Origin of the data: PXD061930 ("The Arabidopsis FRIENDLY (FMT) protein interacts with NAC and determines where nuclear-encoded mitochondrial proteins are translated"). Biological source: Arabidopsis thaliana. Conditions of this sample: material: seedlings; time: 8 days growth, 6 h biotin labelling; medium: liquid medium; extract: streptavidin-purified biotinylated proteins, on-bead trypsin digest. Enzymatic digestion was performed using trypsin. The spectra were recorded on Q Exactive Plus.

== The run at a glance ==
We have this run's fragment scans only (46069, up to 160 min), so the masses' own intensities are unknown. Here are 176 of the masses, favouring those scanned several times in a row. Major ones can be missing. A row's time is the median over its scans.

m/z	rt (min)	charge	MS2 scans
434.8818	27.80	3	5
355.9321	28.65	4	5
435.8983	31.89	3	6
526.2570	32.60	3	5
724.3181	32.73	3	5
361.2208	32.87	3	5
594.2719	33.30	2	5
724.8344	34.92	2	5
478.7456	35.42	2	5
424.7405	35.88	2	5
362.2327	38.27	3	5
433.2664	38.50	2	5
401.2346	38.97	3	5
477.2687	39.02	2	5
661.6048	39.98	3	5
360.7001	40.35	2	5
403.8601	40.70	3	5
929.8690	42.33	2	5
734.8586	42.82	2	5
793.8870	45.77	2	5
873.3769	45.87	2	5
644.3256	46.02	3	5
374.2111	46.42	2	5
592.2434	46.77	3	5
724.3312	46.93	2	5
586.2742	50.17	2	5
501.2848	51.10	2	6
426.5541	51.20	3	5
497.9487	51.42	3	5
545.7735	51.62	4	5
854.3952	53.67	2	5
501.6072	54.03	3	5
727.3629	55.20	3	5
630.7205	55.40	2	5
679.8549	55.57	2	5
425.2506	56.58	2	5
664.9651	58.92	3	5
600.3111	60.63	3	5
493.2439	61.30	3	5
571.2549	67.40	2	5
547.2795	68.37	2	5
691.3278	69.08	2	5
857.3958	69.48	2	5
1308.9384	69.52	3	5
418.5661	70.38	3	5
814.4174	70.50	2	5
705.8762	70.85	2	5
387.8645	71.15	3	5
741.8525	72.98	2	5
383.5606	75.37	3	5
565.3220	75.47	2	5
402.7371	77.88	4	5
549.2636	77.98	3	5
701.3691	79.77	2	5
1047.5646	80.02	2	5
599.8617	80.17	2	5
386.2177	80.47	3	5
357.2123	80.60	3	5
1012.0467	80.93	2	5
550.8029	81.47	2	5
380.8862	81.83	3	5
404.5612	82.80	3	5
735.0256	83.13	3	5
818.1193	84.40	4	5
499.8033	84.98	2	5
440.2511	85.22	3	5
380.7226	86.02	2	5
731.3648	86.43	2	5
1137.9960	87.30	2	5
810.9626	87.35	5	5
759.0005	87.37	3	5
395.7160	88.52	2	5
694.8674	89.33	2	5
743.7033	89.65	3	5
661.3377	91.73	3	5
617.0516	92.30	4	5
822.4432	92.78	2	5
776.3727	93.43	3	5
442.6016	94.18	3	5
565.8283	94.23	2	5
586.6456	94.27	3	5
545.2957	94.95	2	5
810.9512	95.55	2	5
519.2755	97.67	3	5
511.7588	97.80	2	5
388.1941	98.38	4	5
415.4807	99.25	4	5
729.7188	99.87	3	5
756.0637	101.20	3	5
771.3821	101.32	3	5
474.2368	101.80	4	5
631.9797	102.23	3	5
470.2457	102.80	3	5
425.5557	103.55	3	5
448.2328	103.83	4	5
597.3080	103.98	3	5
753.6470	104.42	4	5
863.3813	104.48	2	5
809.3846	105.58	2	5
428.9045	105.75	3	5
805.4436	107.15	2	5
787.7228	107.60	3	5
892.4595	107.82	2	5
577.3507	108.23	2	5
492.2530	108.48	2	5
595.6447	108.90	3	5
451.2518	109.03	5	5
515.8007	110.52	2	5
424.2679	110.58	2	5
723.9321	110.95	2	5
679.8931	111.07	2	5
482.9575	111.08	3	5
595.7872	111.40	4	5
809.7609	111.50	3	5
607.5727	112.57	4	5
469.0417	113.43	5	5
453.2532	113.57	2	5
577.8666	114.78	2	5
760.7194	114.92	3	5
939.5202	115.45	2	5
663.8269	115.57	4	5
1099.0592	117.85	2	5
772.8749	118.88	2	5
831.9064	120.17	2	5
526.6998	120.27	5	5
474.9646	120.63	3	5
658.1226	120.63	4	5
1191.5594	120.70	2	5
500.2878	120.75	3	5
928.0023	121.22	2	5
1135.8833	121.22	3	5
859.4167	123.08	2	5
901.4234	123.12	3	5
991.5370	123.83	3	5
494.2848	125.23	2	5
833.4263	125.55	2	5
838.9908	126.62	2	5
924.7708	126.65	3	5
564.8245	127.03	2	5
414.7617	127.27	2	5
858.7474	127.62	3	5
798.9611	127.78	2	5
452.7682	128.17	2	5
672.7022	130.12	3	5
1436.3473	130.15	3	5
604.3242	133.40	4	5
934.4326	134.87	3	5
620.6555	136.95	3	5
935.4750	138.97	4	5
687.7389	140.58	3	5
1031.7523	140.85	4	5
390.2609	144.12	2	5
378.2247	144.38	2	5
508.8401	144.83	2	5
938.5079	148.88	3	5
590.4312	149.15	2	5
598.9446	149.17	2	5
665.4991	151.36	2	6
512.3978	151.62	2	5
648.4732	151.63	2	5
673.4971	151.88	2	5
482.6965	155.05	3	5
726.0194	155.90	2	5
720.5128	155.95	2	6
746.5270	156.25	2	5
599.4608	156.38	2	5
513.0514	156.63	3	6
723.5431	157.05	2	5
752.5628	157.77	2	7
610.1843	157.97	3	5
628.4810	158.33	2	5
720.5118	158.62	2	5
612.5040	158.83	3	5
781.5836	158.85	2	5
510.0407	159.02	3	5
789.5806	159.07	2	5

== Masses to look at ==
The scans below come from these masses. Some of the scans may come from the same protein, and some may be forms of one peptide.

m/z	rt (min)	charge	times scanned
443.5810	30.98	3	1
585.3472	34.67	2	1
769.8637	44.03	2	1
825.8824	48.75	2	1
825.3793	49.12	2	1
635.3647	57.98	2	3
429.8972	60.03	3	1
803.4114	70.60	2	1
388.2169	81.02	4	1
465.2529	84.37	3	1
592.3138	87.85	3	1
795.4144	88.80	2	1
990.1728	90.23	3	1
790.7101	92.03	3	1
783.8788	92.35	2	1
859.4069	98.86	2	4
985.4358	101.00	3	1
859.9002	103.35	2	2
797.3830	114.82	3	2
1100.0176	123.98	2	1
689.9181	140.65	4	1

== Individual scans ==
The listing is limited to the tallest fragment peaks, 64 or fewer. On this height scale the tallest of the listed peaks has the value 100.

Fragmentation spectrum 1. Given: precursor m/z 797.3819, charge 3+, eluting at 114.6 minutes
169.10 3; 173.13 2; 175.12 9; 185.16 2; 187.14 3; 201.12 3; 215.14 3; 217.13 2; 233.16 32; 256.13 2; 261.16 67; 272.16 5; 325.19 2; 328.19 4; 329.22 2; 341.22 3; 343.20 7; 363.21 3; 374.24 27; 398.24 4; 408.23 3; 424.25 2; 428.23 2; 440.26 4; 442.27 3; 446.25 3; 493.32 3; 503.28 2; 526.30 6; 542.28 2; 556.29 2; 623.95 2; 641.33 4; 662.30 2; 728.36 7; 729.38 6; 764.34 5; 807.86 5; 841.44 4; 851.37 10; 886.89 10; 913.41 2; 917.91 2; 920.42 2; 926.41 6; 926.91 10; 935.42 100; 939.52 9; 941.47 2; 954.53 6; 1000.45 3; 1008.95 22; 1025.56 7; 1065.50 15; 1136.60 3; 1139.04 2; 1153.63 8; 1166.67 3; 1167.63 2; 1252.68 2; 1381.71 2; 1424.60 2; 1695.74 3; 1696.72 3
Ranking:
#1 LFLFPASSGFGSQSSTQSDRDR - 99%
Fragment assignments: 935.42 is y18²⁺; 261.16 is b2; 233.16 is a2; 374.24 is b3; 1008.95 is y19²⁺; 1065.50 is y20²⁺; 851.37 is y16²⁺; 886.89 is y17²⁺; 926.91 is y18-NH3²⁺; 175.12 is y1; 926.41 is y18-H2O²⁺; 807.86 is y15²⁺; 764.34 is y14²⁺; 169.10 is internal PA; 1000.45 is y19-NH3²⁺; 446.25 is y3; 408.23 is internal FLF; 428.23 is y3-H2O; 256.13 is internal PAS; 1139.04 is y21²⁺; 662.30 is y12²⁺

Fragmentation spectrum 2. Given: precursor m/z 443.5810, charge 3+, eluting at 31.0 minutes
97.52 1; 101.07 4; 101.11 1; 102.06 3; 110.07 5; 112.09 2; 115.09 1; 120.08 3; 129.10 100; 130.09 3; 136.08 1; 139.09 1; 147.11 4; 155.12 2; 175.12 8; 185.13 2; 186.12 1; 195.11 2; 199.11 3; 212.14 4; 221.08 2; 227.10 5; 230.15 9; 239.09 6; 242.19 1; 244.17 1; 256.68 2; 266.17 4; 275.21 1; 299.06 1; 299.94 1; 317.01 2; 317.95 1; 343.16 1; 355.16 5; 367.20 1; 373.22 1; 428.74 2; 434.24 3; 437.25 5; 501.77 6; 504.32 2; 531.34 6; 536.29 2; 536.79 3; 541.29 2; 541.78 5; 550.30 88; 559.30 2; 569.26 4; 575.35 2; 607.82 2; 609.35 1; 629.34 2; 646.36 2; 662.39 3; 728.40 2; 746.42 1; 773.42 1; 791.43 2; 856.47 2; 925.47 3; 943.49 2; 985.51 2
Ranking:
#1 TKPEQVDTVRR - 99%
Fragment assignments: 550.30 is y9²⁺; 230.15 is b2; 175.12 is y1; 501.77 is y8²⁺; 531.34 is y4; 437.25 is y7²⁺; 355.16 is internal PEQ; 227.10 is internal PE; 541.78 is y9-NH3²⁺; 212.14 is b2-H2O; 101.07 is Imm-Q; 569.26 is internal PEQVD; 266.17 is y4²⁺; 199.11 is internal PE-CO; 102.06 is Imm-E; 541.29 is y9-H2O²⁺; 646.36 is y5; 428.74 is y7-NH3²⁺; 856.47 is y7-NH3; 629.34 is y5-NH3; 985.51 is y8-NH3; 112.09 is Imm-R-NH3; 728.40 is y6-NH3; 367.20 is y9³⁺; 101.11 is Imm-K; 373.22 is y6²⁺; 343.16 is internal QVD

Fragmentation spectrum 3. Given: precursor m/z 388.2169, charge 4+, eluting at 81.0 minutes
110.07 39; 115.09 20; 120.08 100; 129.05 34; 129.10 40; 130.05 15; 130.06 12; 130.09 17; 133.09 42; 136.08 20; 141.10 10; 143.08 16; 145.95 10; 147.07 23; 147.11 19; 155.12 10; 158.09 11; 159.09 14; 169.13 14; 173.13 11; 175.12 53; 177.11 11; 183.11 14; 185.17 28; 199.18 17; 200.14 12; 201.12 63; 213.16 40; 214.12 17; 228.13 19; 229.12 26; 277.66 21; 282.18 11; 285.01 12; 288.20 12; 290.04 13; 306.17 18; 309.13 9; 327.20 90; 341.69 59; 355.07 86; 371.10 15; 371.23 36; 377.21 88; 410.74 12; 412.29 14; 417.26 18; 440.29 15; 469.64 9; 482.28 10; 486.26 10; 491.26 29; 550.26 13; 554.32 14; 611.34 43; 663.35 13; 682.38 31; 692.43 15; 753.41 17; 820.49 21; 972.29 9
Ranking:
#1 IVNLEDLAAGHNKR - 99%
Fragment assignments: 327.20 is b3; 377.21 is y7²⁺; 201.12 is internal DL-CO; 341.69 is y6²⁺; 175.12 is y1; 611.34 is y5; 213.16 is b2; 110.07 is Imm-H; 682.38 is y6; 491.26 is y9²⁺; 185.17 is a2; 229.12 is internal DL; 277.66 is y4²⁺; 115.09 is internal AA-CO; 228.13 is y6³⁺; 417.26 is y3; 306.17 is y5²⁺; 214.12 is internal VN; 753.41 is y7; 143.08 is internal AA; 440.29 is b4; 412.29 is a4; 554.32 is y4; 158.09 is y1-NH3; 309.13 is internal GHN

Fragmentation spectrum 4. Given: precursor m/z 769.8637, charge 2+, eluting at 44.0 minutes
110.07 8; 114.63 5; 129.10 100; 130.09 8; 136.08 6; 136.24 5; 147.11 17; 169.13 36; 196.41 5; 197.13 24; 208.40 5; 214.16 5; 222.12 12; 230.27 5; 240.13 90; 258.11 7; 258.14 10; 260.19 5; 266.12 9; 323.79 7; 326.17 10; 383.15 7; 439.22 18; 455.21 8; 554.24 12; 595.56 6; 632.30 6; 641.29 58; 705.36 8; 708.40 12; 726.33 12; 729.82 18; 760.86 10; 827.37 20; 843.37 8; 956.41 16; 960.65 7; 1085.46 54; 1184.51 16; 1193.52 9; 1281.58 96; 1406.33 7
Ranking:
#1 EKPVEETTADYEK - 99%
Fragment assignments: 129.10 is y1-H2O; 1281.58 is y11; 240.13 is b2-H2O; 641.29 is y11²⁺; 1085.46 is y9; 169.13 is internal PV-CO; 197.13 is internal PV; 827.37 is y7; 439.22 is y3; 147.11 is y1; 1184.51 is y10; 956.41 is y8; 726.33 is y6; 554.24 is y4; 760.86 is p-H2O²⁺; 326.17 is internal PVE; 258.14 is b2; 455.21 is internal PVEE; 705.36 is y12²⁺; 130.09 is y1-NH3; 632.30 is b11²⁺; 136.08 is Imm-Y

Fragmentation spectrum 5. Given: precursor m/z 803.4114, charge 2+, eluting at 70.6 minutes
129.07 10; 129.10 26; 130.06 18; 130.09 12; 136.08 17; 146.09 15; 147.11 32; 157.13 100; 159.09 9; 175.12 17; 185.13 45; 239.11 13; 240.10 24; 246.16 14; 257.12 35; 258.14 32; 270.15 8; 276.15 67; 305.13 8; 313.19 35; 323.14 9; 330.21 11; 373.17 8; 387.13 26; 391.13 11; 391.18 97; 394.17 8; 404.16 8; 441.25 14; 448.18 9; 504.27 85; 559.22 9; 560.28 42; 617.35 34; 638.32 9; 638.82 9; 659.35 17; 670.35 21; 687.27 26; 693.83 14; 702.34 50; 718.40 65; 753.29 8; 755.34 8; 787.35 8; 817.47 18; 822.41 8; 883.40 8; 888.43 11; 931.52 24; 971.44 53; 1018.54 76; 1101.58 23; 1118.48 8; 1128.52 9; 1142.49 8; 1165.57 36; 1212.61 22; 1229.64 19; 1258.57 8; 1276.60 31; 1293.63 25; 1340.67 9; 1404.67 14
Ranking:
#1 AIQQM[Oxidation]SNVTIIDEK - 99%
Fragment assignments: 157.13 is a2; 391.18 is y3; 504.27 is y4; 1018.54 is y9; 276.15 is y2; 718.40 is y6; 971.44 is b9-H2O; 702.34 is y12-H2O²⁺; 185.13 is b2; 1165.57 is y10; 257.12 is internal QQ; 313.19 is b3; 617.35 is y5; 147.11 is y1; 258.14 is y2-H2O; 1276.60 is y11-NH3; 129.10 is y1-H2O; 1293.63 is y11; 931.52 is y8; 1101.58 is y10-CH4SO; 1229.64 is y11-CH4SO; 817.47 is y7; 441.25 is b4; 1404.67 is y12-NH3; 130.09 is y1-NH3; 888.43 is b8; 638.82 is y11-NH3²⁺; 638.32 is y11-H2O²⁺; 404.16 is internal QQM[Oxidation]; 373.17 is y3-H2O

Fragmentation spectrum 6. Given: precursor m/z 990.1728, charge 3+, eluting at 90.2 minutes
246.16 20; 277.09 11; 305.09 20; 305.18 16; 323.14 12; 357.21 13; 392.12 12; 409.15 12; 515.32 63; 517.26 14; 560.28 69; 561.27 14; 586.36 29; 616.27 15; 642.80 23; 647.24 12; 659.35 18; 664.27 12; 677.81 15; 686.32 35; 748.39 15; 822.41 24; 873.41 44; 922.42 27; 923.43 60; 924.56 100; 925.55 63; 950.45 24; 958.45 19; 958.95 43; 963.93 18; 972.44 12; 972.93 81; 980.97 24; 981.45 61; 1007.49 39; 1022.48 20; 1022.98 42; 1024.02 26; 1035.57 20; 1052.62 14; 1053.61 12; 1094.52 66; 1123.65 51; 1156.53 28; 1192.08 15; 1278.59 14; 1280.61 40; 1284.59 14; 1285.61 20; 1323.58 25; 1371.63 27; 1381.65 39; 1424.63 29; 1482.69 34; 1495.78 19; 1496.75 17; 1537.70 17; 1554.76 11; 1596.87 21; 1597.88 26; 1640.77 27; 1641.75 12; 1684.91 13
Ranking:
#1 VASDTYREPHQSPYNVAQPLQAPIGTK with an M+1 precursor - 90%
Fragment assignments: 924.56 is y9; 515.32 is y5; 923.43 is b8 M+1; 1123.65 is y11; 873.41 is b15²⁺; 958.95 is b17²⁺ M+1; 1022.98 is b18²⁺ M+1; 686.32 is b12²⁺; 586.36 is y6; 1156.53 is b10; 922.42 is b8; 1371.63 is b12; 1597.88 is y15 M+1; 642.80 is b11²⁺; 1596.87 is y15; 1022.48 is b18²⁺; 1035.57 is y10-NH3; 958.45 is b17²⁺; 305.18 is y3; 677.81 is b12-NH3²⁺; 1052.62 is y10; 1284.59 is b11

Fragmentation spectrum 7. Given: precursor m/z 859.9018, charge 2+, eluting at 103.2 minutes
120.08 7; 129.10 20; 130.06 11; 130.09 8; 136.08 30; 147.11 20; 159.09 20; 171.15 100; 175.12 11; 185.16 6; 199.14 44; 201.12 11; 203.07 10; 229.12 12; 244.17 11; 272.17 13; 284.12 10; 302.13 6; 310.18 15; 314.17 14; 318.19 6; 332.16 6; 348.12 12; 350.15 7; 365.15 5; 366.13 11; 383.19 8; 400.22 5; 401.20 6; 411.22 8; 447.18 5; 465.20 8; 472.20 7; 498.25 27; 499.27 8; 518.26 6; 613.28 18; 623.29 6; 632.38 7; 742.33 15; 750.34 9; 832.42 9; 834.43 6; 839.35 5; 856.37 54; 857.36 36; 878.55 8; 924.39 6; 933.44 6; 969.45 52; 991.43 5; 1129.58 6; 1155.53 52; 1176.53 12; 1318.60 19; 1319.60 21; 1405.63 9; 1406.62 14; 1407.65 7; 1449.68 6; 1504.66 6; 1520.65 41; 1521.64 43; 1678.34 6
Ranking:
#1 VVN[Deamidated]SYWLNEDSTYK - 99%
Fragment assignments: 171.15 is a2; 856.37 is y7; 1155.53 is y9; 969.45 is y8; 199.14 is b2; 1521.64 is y12 M+1; 1520.65 is y12; 136.08 is Imm-Y; 498.25 is y4; 1319.60 is y10 M+1; 129.10 is y1-H2O; 159.09 is Imm-W; 147.11 is y1; 1318.60 is y10; 613.28 is y5; 310.18 is y2; 742.33 is y6; 314.17 is b3; 348.12 is internal N[Deamidated]SY-H2O; 366.13 is internal N[Deamidated]SY; 284.12 is internal VN[Deamidated]S-H2O; 203.07 is internal N[Deamidated]S; 750.34 is b6; 1405.63 is y11; 130.09 is y1-NH3; 411.22 is y3; 465.20 is internal VN[Deamidated]SY; 383.19 is b4-H2O; 350.15 is internal YW; 472.20 is internal LNED; 401.20 is b4; 302.13 is internal VN[Deamidated]S; 839.35 is y7-NH3

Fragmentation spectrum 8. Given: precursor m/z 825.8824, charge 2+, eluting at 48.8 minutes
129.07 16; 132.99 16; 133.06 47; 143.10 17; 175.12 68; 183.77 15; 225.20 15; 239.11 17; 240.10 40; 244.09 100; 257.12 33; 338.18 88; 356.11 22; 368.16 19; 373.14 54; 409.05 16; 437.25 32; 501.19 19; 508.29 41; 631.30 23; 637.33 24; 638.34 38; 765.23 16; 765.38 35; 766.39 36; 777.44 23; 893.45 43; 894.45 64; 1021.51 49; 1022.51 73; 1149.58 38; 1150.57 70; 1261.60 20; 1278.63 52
Ranking:
#1 DQEQQQQQEAVYR with an M+1 precursor - 99%
Fragment assignments: 244.09 is b2; 338.18 is y2; 1022.51 is y8 M+1; 1150.57 is y9 M+1; 175.12 is y1; 894.45 is y7 M+1; 373.14 is b3; 1021.51 is y8; 893.45 is y7; 508.29 is y4; 638.34 is y5 M+1; 1149.58 is y9; 765.38 is y6; 257.12 is internal QQ; 437.25 is y3; 637.33 is y5; 356.11 is b3-NH3; 501.19 is b4

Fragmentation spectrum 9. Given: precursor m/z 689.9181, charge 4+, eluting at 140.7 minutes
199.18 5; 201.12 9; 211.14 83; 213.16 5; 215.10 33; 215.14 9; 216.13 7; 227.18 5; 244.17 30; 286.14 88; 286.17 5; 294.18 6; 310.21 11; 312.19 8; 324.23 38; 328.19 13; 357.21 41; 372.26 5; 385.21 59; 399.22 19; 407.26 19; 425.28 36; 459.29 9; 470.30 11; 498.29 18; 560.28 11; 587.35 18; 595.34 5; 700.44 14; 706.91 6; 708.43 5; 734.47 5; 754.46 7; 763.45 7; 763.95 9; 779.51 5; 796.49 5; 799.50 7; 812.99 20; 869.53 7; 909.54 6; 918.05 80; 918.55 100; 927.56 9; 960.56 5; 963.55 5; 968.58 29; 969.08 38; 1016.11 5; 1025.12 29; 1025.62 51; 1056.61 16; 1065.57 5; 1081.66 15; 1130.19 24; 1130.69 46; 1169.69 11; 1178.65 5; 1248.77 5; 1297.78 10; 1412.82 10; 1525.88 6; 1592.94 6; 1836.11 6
Ranking:
#1 AVDVIPLLTPIVLDKIEQVIQSKPK - 99%
Fragment assignments: 918.55 is y16²⁺ M+1; 286.14 is b3; 211.14 is internal IP; 918.05 is y16²⁺; 385.21 is b4; 1025.62 is y18²⁺ M+1; 1130.69 is y20²⁺ M+1; 357.21 is a4; 324.23 is internal IPL; 969.08 is y17²⁺ M+1; 425.28 is internal PLLT; 215.10 is internal VD; 244.17 is y2; 968.58 is y17²⁺; 1025.12 is y18²⁺; 1130.19 is y20²⁺; 812.99 is y14²⁺; 587.35 is y5; 498.29 is b5; 1056.61 is y9; 1081.66 is y19²⁺; 700.44 is y6; 328.19 is internal DVI; 470.30 is a5; 1169.69 is y10; 310.21 is internal VIP; 1297.78 is y11; 1412.82 is y12; 459.29 is y4; 763.95 is y13²⁺ M+1; 215.14 is internal LT; 927.56 is y8; 312.19 is internal LTP; 799.50 is y7; 869.53 is y15²⁺; 763.45 is y13²⁺; 216.13 is internal SK; 1525.88 is y13; 909.54 is y8-H2O; 706.91 is y12²⁺; 294.18 is y5²⁺; 372.26 is y3; 213.16 is internal VI; 595.34 is b6; 708.43 is b7; 199.18 is internal LL-CO; 227.18 is internal LL; 1016.11 is y18-H2O²⁺

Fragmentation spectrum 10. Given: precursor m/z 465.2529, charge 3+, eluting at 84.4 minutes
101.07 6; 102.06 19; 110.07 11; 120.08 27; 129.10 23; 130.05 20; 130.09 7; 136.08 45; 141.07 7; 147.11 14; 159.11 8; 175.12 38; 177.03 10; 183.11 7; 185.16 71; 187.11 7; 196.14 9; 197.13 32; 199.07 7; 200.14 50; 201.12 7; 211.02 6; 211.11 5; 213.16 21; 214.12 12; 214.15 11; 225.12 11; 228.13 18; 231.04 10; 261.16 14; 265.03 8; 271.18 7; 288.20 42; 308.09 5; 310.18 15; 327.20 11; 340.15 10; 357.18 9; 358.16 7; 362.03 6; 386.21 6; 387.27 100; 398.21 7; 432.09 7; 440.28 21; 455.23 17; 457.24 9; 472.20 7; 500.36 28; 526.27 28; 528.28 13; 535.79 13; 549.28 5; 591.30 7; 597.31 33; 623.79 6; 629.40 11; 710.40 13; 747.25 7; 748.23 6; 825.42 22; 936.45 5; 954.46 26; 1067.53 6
Against scan 3, this peptide measures about 156.10 Da lighter. Recurring here: scan 3's b2 and b3. Shifted by that mass: that scan's y3 to 261.16 (y2 here), y4 to 398.21 (y3 here), y5 to 455.23 (y4 here), y6 to 526.27 (y5 here), y7 to 597.31 (y6 here).
Ranking:
#1 IVNLEDLAAGHNK - 99%
Fragment assignments: 185.16 is a2; 597.31 is y6; 526.27 is y5; 954.46 is y9; 129.10 is y1-H2O; 825.42 is y8; 213.16 is b2; 102.06 is Imm-E; 455.23 is y4; 310.18 is b3-NH3; 147.11 is y1; 261.16 is y2; 710.40 is y7; 327.20 is b3; 110.07 is Imm-H; 340.15 is internal LED-H2O; 357.18 is internal NLE; 130.09 is y1-NH3; 472.20 is internal NLED; 398.21 is y3; 591.30 is y11²⁺; 358.16 is internal LED; 936.45 is y9-H2O

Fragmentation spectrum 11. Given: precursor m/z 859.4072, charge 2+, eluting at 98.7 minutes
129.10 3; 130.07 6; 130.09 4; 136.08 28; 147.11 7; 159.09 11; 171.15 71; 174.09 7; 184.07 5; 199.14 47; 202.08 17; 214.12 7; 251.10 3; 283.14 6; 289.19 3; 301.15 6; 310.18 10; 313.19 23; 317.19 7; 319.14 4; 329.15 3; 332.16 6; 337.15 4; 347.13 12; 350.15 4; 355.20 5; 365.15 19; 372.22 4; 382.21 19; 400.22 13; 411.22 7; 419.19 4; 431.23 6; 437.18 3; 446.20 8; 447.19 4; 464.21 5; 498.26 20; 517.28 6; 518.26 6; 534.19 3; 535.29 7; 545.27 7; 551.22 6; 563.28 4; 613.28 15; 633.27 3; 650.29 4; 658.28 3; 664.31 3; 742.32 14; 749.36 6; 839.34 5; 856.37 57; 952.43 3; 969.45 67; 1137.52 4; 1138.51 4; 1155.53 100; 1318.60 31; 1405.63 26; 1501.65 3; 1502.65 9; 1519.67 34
Relative to scan 7, this peptide measures about 0.99 Da lighter. The peaks in common include scan 7's y4, y5, y6, y7, y8, y9, y10 and y11. Shifted by that mass: scan 7's b3 to 313.19, b4 to 400.22, b6 to 749.36, y12 to 1519.67.
Ranking:
#1 VVNSYWLNEDSTYK - 99%
Fragment assignments: 1155.53 is y9; 171.15 is a2; 969.45 is y8; 856.37 is y7; 199.14 is b2; 1519.67 is y12; 1318.60 is y10; 136.08 is Imm-Y; 1405.63 is y11; 313.19 is b3; 498.26 is y4; 382.21 is b4-H2O; 365.15 is internal NSY; 202.08 is internal NS; 613.28 is y5; 742.32 is y6; 400.22 is b4; 347.13 is internal NSY-H2O; 159.09 is Imm-W; 310.18 is y2; 1502.65 is y12-NH3; 214.12 is internal VN; 535.29 is a5; 147.11 is y1; 174.09 is internal NS-CO; 411.22 is y3; 545.27 is b5-H2O; 283.14 is internal VNS-H2O; 551.22 is internal NSYW; 749.36 is b6; 301.15 is internal VNS; 464.21 is internal VNSY; 184.07 is internal NS-H2O; 839.34 is y7-NH3; 1138.51 is y9-NH3; 1137.52 is y9-H2O; 372.22 is a4; 563.28 is b5; 130.09 is y1-NH3; 129.10 is y1-H2O; 1501.65 is y12-H2O; 437.18 is internal SYW; 952.43 is y8-NH3; 251.10 is internal SY

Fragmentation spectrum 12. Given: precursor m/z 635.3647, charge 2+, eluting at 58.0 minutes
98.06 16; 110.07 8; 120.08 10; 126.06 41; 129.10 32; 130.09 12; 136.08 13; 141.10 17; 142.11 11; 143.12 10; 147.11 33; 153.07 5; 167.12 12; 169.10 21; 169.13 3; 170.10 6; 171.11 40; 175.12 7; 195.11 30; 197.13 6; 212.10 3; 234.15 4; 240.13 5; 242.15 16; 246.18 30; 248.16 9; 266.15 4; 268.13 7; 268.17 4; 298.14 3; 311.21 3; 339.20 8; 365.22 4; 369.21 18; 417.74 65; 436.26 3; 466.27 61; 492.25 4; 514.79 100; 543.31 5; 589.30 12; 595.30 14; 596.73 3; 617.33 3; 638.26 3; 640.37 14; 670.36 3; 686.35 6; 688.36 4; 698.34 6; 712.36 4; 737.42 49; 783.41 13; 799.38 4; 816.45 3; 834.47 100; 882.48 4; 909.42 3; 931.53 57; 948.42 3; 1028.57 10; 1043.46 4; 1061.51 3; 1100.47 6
Ranking:
#1 VAAPPPPPPAEVK - 99%
Fragment assignments: 514.79 is y10²⁺; 834.47 is y8; 417.74 is y8²⁺; 466.27 is y9²⁺; 931.53 is y9; 737.42 is y7; 171.11 is b2; 147.11 is y1; 129.10 is y1-H2O; 195.11 is internal PP; 246.18 is y2; 169.10 is internal AP; 369.21 is y7²⁺; 141.10 is internal AP-CO; 242.15 is b3; 640.37 is y6; 167.12 is internal PP-CO; 130.09 is y1-NH3; 589.30 is internal PPPPAE; 1028.57 is y10; 143.12 is a2; 339.20 is b4; 240.13 is internal AAP; 543.31 is y5; 492.25 is internal PPPAE; 266.15 is internal APP; 298.14 is internal PAE; 311.21 is a4; 436.26 is b5

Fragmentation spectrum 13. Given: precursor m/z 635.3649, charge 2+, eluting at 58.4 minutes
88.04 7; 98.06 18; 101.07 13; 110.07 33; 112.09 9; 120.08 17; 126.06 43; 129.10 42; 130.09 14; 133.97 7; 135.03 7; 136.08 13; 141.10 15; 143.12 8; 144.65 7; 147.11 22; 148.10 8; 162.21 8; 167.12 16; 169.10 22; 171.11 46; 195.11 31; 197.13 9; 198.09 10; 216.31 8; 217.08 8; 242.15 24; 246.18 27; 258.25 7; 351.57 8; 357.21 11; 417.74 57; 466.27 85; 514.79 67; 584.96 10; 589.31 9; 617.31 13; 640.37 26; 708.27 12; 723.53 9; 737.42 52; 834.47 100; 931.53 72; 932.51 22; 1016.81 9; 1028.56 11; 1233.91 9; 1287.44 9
The same precursor as scan 12 and at about the same time. The peaks in common include that scan's y2, y6, y7, y8, y8²⁺, y9, y9²⁺ and y10²⁺.
Ranking:
#1 VAAPPPPPPAEVK - 99%
Fragment assignments: 834.47 is y8; 466.27 is y9²⁺; 931.53 is y9; 514.79 is y10²⁺; 417.74 is y8²⁺; 737.42 is y7; 171.11 is b2; 129.10 is y1-H2O; 195.11 is internal PP; 246.18 is y2; 640.37 is y6; 242.15 is b3; 169.10 is internal AP; 147.11 is y1; 167.12 is internal PP-CO; 141.10 is internal AP-CO; 130.09 is y1-NH3; 357.21 is y3-H2O; 143.12 is a2

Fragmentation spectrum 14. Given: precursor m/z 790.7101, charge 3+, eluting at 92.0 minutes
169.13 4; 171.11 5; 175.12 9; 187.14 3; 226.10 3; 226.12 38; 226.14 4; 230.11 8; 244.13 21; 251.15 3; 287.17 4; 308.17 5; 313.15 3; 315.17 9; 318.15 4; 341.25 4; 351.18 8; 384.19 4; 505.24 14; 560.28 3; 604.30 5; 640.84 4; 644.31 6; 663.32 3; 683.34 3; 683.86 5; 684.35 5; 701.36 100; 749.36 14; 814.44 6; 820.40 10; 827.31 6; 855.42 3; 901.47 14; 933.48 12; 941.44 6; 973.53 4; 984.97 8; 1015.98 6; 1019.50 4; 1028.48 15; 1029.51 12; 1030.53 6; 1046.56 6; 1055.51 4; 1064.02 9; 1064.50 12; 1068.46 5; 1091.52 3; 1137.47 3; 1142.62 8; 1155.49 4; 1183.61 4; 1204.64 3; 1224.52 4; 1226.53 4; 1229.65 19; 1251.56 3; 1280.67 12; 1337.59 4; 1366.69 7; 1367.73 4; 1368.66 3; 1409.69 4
Ranking:
#1 GSVASSGDDDLHSLQSIPVGGSER - 99%
Fragment assignments: 701.36 is y7; 226.12 is b3-H2O; 244.13 is b3; 1229.65 is y12; 1028.48 is y20²⁺; 505.24 is y5; 901.47 is y9; 175.12 is y1; 315.17 is b4; 984.97 is y19²⁺; 351.18 is y7²⁺; 1142.62 is y11; 814.44 is y8; 941.44 is y18²⁺; 171.11 is internal VA; 604.30 is y6; 683.86 is y13²⁺; 287.17 is a4; 384.19 is b5-H2O; 683.34 is y7-H2O; 855.42 is y16²⁺; 251.15 is internal LH
Looks chimeric with: KIVSEADGYQPHLIAPEQGYR [z=3] - 341.25 is b3; 749.36 is y6; 820.40 is y7; 933.48 is y8; 1046.56 is y9; 1280.67 is y11

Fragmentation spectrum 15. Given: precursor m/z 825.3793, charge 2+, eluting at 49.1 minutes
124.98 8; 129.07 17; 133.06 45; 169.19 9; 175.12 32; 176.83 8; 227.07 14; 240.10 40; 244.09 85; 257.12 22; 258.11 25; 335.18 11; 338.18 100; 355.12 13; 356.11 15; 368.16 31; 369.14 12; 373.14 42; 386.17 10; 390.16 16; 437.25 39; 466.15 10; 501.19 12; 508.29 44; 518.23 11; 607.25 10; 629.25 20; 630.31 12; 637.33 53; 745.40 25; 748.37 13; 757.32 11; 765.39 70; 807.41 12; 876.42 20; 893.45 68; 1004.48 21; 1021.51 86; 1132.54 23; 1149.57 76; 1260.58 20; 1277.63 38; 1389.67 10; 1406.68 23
Ranking:
#1 DQEQQQQQEAVYR - 99%
Fragment assignments: 338.18 is y2; 1021.51 is y8; 244.09 is b2; 1149.57 is y9; 765.39 is y6; 893.45 is y7; 637.33 is y5; 508.29 is y4; 373.14 is b3; 240.10 is internal QE-H2O; 437.25 is y3; 1277.63 is y10; 175.12 is y1; 368.16 is internal QEQ-H2O; 258.11 is internal QE; 1132.54 is y9-NH3; 1406.68 is y11; 257.12 is internal QQ; 1004.48 is y8-NH3; 876.42 is y7-NH3; 1260.58 is y10-NH3; 629.25 is b5; 356.11 is b3-NH3; 227.07 is b2-NH3; 748.37 is y6-NH3; 355.12 is b3-H2O; 630.31 is y10-H2O²⁺; 501.19 is b4; 386.17 is internal QEQ

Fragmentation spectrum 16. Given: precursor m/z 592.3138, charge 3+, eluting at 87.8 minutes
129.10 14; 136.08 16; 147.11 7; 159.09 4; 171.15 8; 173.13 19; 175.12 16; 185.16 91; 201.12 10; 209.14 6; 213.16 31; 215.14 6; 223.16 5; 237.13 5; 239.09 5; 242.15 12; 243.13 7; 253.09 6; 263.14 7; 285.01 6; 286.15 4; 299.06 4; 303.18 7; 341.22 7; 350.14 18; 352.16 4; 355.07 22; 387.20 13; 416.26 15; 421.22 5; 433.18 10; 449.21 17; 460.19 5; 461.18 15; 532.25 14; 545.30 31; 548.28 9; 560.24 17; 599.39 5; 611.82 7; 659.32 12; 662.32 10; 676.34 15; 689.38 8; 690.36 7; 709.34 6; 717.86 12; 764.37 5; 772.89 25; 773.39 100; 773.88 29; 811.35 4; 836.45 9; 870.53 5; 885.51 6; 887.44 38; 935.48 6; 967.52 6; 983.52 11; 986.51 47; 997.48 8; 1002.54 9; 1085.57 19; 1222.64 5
Ranking:
#1 VIQPDHVVNPMEIQR - 99%
Fragment assignments: 773.39 is y6; 185.16 is a2; 986.51 is y8; 887.44 is y7; 545.30 is y4; 213.16 is b2; 772.89 is y13-H2O²⁺; 1085.57 is y9; 350.14 is internal PDH; 449.21 is internal PDHV; 175.12 is y1; 416.26 is y3; 676.34 is y5; 387.20 is y6²⁺; 242.15 is internal IQ; 717.86 is y12²⁺; 659.32 is y5-NH3; 662.32 is internal PDHVVN; 548.28 is internal PDHVV; 1002.54 is b9; 341.22 is b3; 303.18 is y2; 690.36 is b6; 611.82 is y10²⁺; 243.13 is internal EI; 215.14 is internal EI-CO; 709.34 is y12-NH3²⁺; 209.14 is internal HV-CO; 253.09 is internal DH; 1222.64 is y10; 237.13 is internal HV; 286.15 is y2-NH3; 352.16 is internal DHV

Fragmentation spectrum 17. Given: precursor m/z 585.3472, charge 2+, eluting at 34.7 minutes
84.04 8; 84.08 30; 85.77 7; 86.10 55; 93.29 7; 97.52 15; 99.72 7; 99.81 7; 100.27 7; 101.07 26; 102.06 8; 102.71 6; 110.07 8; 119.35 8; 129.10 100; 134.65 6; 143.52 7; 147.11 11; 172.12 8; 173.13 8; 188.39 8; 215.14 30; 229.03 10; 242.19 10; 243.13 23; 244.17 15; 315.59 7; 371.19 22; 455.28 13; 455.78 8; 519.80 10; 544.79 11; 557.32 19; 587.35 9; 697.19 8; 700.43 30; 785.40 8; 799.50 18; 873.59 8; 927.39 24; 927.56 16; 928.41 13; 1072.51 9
Relative to scan 9, the neutral mass is about 1586.96 Da lighter. The peaks in common include that scan's y2, y5, y6, y7 and y8.
Ranking:
#1 IEQVIQSKPK - 99%
Fragment assignments: 129.10 is y1-H2O; 86.10 is Imm-L/I; 84.08 is Imm-K-NH3; 700.43 is y6; 215.14 is a2; 101.07 is Imm-Q; 243.13 is b2; 371.19 is b3; 799.50 is y7; 927.56 is y8; 244.17 is y2; 455.28 is y8-H2O²⁺; 147.11 is y1; 519.80 is y9-H2O²⁺; 587.35 is y5; 455.78 is y8-NH3²⁺; 102.06 is Imm-E; 84.04 is Imm-E-H2O

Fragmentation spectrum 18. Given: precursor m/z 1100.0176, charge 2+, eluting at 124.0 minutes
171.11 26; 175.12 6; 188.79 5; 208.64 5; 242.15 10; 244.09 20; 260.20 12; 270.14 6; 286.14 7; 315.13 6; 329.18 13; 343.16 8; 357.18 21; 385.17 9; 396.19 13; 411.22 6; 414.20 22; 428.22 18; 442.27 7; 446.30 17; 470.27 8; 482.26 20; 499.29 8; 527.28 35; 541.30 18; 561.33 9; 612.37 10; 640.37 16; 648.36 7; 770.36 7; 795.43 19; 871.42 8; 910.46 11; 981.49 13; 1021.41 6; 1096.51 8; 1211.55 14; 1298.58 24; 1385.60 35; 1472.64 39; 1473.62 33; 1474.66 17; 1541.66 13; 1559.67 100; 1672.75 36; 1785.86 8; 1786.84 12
Ranking:
#1 AVAGDLLSSSSDDADFSDSVLK - 99%
Fragment assignments: 1559.67 is y15; 1472.64 is y14; 1672.75 is y16; 1385.60 is y13; 527.28 is b6; 171.11 is b2; 1298.58 is y12; 414.20 is b5; 357.18 is internal AGDL; 244.09 is internal AGD; 795.43 is y7; 446.30 is y4; 640.37 is b7; 1211.55 is y11; 1541.66 is y15-H2O; 396.19 is b5-H2O; 981.49 is y9; 260.20 is y2; 910.46 is y8; 612.37 is a7; 242.15 is b3; 561.33 is y5; 499.29 is a6; 1785.86 is y17; 343.16 is internal VAGD; 1096.51 is y10; 286.14 is internal GDL; 648.36 is y6

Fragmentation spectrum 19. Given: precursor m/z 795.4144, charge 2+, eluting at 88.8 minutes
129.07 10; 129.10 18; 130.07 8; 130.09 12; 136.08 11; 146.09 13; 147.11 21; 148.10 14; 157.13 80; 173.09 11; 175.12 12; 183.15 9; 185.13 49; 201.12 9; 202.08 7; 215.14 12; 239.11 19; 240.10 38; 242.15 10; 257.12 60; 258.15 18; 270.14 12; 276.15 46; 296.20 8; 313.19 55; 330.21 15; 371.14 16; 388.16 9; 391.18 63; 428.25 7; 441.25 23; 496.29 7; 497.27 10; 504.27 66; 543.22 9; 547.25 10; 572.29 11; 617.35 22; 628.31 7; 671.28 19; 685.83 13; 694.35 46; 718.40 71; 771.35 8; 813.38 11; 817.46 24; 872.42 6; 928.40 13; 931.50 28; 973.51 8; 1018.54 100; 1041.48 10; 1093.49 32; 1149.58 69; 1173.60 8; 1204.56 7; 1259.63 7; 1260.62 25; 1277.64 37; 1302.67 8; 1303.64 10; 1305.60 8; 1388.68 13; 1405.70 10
Compared with scan 5, the neutral mass is about 15.99 Da lighter. The peaks in common include scan 5's y2, y3, y4, y5, y6, y7, y8 and y9. Moved by the same mass: scan 5's b8 to 872.42, y10 to 1149.58, y11 to 1277.64.
Ranking:
#1 AIQQMSNVTIIDEK - 99%
Fragment assignments: 1018.54 is y9; 157.13 is a2; 718.40 is y6; 1149.58 is y10; 504.27 is y4; 391.18 is y3; 257.12 is internal QQ; 313.19 is b3; 185.13 is b2; 276.15 is y2; 694.35 is y12-H2O²⁺; 1277.64 is y11; 931.50 is y8; 1260.62 is y11-NH3; 817.46 is y7; 441.25 is b4; 617.35 is y5; 147.11 is y1; 258.15 is y2-H2O; 129.10 is y1-H2O; 1388.68 is y12-NH3; 130.09 is y1-NH3; 215.14 is internal TI; 572.29 is b5; 242.15 is internal IQ; 1405.70 is y12; 201.12 is internal VT; 388.16 is internal QQM; 1259.63 is y11-H2O; 428.25 is internal NVTI; 202.08 is internal SN; 872.42 is b8

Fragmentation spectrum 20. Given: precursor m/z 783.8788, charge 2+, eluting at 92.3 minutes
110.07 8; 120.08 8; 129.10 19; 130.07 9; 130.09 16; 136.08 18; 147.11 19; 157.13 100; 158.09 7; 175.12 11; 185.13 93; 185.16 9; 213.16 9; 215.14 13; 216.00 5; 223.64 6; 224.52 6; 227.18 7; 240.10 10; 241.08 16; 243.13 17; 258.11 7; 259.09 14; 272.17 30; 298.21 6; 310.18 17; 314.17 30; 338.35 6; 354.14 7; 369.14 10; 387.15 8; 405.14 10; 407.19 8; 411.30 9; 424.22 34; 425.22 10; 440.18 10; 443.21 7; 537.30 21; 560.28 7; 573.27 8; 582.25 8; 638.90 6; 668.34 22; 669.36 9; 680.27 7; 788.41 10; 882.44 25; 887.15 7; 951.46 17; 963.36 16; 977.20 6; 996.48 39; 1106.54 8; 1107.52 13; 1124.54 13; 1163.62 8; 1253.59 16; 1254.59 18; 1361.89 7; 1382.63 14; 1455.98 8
Ranking:
#1 ALEEQNVDMLNYK - 99%
Fragment assignments: 157.13 is a2; 185.13 is b2; 996.48 is y8; 424.22 is y3; 314.17 is b3; 882.44 is y7; 668.34 is y5; 537.30 is y4; 147.11 is y1; 129.10 is y1-H2O; 1254.59 is y10 M+1; 136.08 is Imm-Y; 243.13 is internal LE; 310.18 is y2; 130.09 is y1-NH3; 1253.59 is y10; 241.08 is internal EE-H2O; 259.09 is internal EE; 1382.63 is y11; 215.14 is internal LE-CO; 1107.52 is y9-NH3; 1124.54 is y9; 240.10 is internal EQ-H2O; 387.15 is internal EEQ; 1106.54 is y9-H2O; 407.19 is y3-NH3; 258.11 is internal EQ; 443.21 is b4

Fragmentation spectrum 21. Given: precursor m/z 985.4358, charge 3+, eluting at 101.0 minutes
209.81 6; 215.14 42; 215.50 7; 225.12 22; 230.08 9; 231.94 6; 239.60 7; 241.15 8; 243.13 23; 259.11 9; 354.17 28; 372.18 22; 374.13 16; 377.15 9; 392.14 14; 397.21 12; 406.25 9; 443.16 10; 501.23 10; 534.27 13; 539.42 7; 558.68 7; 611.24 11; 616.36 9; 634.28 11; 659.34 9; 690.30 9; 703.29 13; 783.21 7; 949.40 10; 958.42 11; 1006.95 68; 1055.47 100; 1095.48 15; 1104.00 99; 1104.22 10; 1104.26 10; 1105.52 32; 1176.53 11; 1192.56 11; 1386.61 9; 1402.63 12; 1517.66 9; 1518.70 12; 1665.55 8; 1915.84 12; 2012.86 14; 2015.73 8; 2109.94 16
Ranking:
#1 EIEFDNPPPPWDDQNQNQQQHSYK - 90%
Fragment assignments: 1055.47 is y17²⁺; 1104.00 is y18²⁺; 1006.95 is y16²⁺; 215.14 is a2; 354.17 is b3-H2O; 243.13 is b2; 225.12 is b2-H2O; 372.18 is b3; 2109.94 is y17; 374.13 is internal EFD-H2O; 1095.48 is y18-NH3²⁺; 2012.86 is y16; 392.14 is internal EFD; 534.27 is y4; 1402.63 is y11; 397.21 is y3; 1915.84 is y15; 634.28 is b5; 958.42 is y15²⁺; 611.24 is internal PPWDD; 949.40 is y15-H2O²⁺; 501.23 is b4-H2O; 377.15 is internal FDN; 1517.66 is y12; 230.08 is internal DN

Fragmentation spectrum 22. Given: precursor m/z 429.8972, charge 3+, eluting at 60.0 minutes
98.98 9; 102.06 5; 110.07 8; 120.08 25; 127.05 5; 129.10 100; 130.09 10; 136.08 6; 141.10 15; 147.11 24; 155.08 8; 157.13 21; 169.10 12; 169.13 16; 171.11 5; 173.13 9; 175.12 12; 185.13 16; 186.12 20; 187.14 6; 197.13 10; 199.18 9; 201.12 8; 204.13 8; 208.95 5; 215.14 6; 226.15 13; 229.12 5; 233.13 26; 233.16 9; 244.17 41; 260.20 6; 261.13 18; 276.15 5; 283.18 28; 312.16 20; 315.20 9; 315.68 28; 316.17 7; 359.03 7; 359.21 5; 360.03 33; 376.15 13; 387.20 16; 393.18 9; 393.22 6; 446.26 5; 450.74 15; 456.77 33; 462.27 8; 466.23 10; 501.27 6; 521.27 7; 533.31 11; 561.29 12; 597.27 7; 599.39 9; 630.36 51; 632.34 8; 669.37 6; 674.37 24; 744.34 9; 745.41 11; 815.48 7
Ranking:
#1 M[Oxidation]LDPGKPAFAPK - 99%
Fragment assignments: 129.10 is y1-H2O; 630.36 is y6; 244.17 is y2; 456.77 is y9²⁺; 283.18 is internal PGK; 315.68 is y6²⁺; 233.13 is a2; 120.08 is Imm-F; 147.11 is y1; 312.16 is b3-CH4SO; 261.13 is b2; 387.20 is internal PAFA; 376.15 is b3; 226.15 is y2-H2O; 533.31 is y5; 130.09 is y1-NH3; 466.23 is b5-CH4SO; 197.13 is b2-CH4SO; 315.20 is y3; 462.27 is y4; 316.17 is internal PAF; 815.48 is y8

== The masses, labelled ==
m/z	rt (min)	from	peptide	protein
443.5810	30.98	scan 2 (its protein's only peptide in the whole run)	TKPEQVDTVRR	RIN4 (rests on one peptide)
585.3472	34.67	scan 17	IEQVIQSKPK	KAB1
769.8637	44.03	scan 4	EKPVEETTADYEK	SNX1
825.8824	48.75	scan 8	DQEQQQQQEAVYR with an M+1 precursor	PB1 domain-containing protein (A0A654GE46)
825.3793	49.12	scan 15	DQEQQQQQEAVYR	PB1 domain-containing protein (A0A654GE46)
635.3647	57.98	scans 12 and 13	VAAPPPPPPAEVK	PB1 domain-containing protein (A0A654GE46)
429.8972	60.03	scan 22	M[Oxidation]LDPGKPAFAPK	SRP-54C (or a close relative)
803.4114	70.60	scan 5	AIQQM[Oxidation]SNVTIIDEK	SRP-54C
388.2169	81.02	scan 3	IVNLEDLAAGHNKR	SRP-54C (or a close relative)
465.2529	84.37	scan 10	IVNLEDLAAGHNK	SRP-54C (or a close relative)
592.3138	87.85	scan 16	VIQPDHVVNPMEIQR	PB1 domain-containing protein (A0A654GE46)
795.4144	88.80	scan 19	AIQQMSNVTIIDEK	SRP-54C
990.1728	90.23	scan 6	VASDTYREPHQSPYNVAQPLQAPIGTK with an M+1 precursor	PB1 domain-containing protein (A0A654GE46)
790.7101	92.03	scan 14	GSVASSGDDDLHSLQSIPVGGSER	hypothetical protein (A0A7G2DTM2)
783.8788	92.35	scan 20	ALEEQNVDMLNYK	hypothetical protein (A0A7G2DTM2)
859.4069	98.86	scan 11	VVNSYWLNEDSTYK	RPL15A (or a close relative)
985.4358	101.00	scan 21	EIEFDNPPPPWDDQNQNQQQHSYK	PB1 domain-containing protein (A0A654GE46)
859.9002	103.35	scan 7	VVN[Deamidated]SYWLNEDSTYK	RPL15A (or a close relative)
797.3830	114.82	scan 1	LFLFPASSGFGSQSSTQSDRDR	PB1 domain-containing protein (A0A654GE46)
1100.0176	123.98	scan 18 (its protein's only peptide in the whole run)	AVAGDLLSSSSDDADFSDSVLK	SCL14 (rests on one peptide)
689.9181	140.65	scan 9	AVDVIPLLTPIVLDKIEQVIQSKPK	KAB1

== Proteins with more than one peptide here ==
- Scans 1, 6, 8, 12, 13, 15, 16 and 21: 6 peptides of PB1 domain-containing protein (At5g64430, A0A654GE46). These scans cover residues 21-44, 148-169, 203-215, 232-246, 258-270 and 385-411 of its 513 residues.
- Scans 3, 5, 10, 19 and 22: 4 peptides of Signal recognition particle subunit SRP54 3 (SRP-54C, P49967). These scans cover residues 13-26, 59-72 and 86-97 of its 495 residues. 3 of the peptides could also come from a close relative.
- Scans 9 and 17: 2 peptides of Probable voltage-gated potassium channel subunit beta (KAB1, O23016). These scans cover residues 298-322 of its 328 residues.
- Scans 14 and 20: 2 peptides of hypothetical protein (At1g27850, A0A7G2DTM2). These scans cover residues 320-343 and 648-660 of its 1148 residues.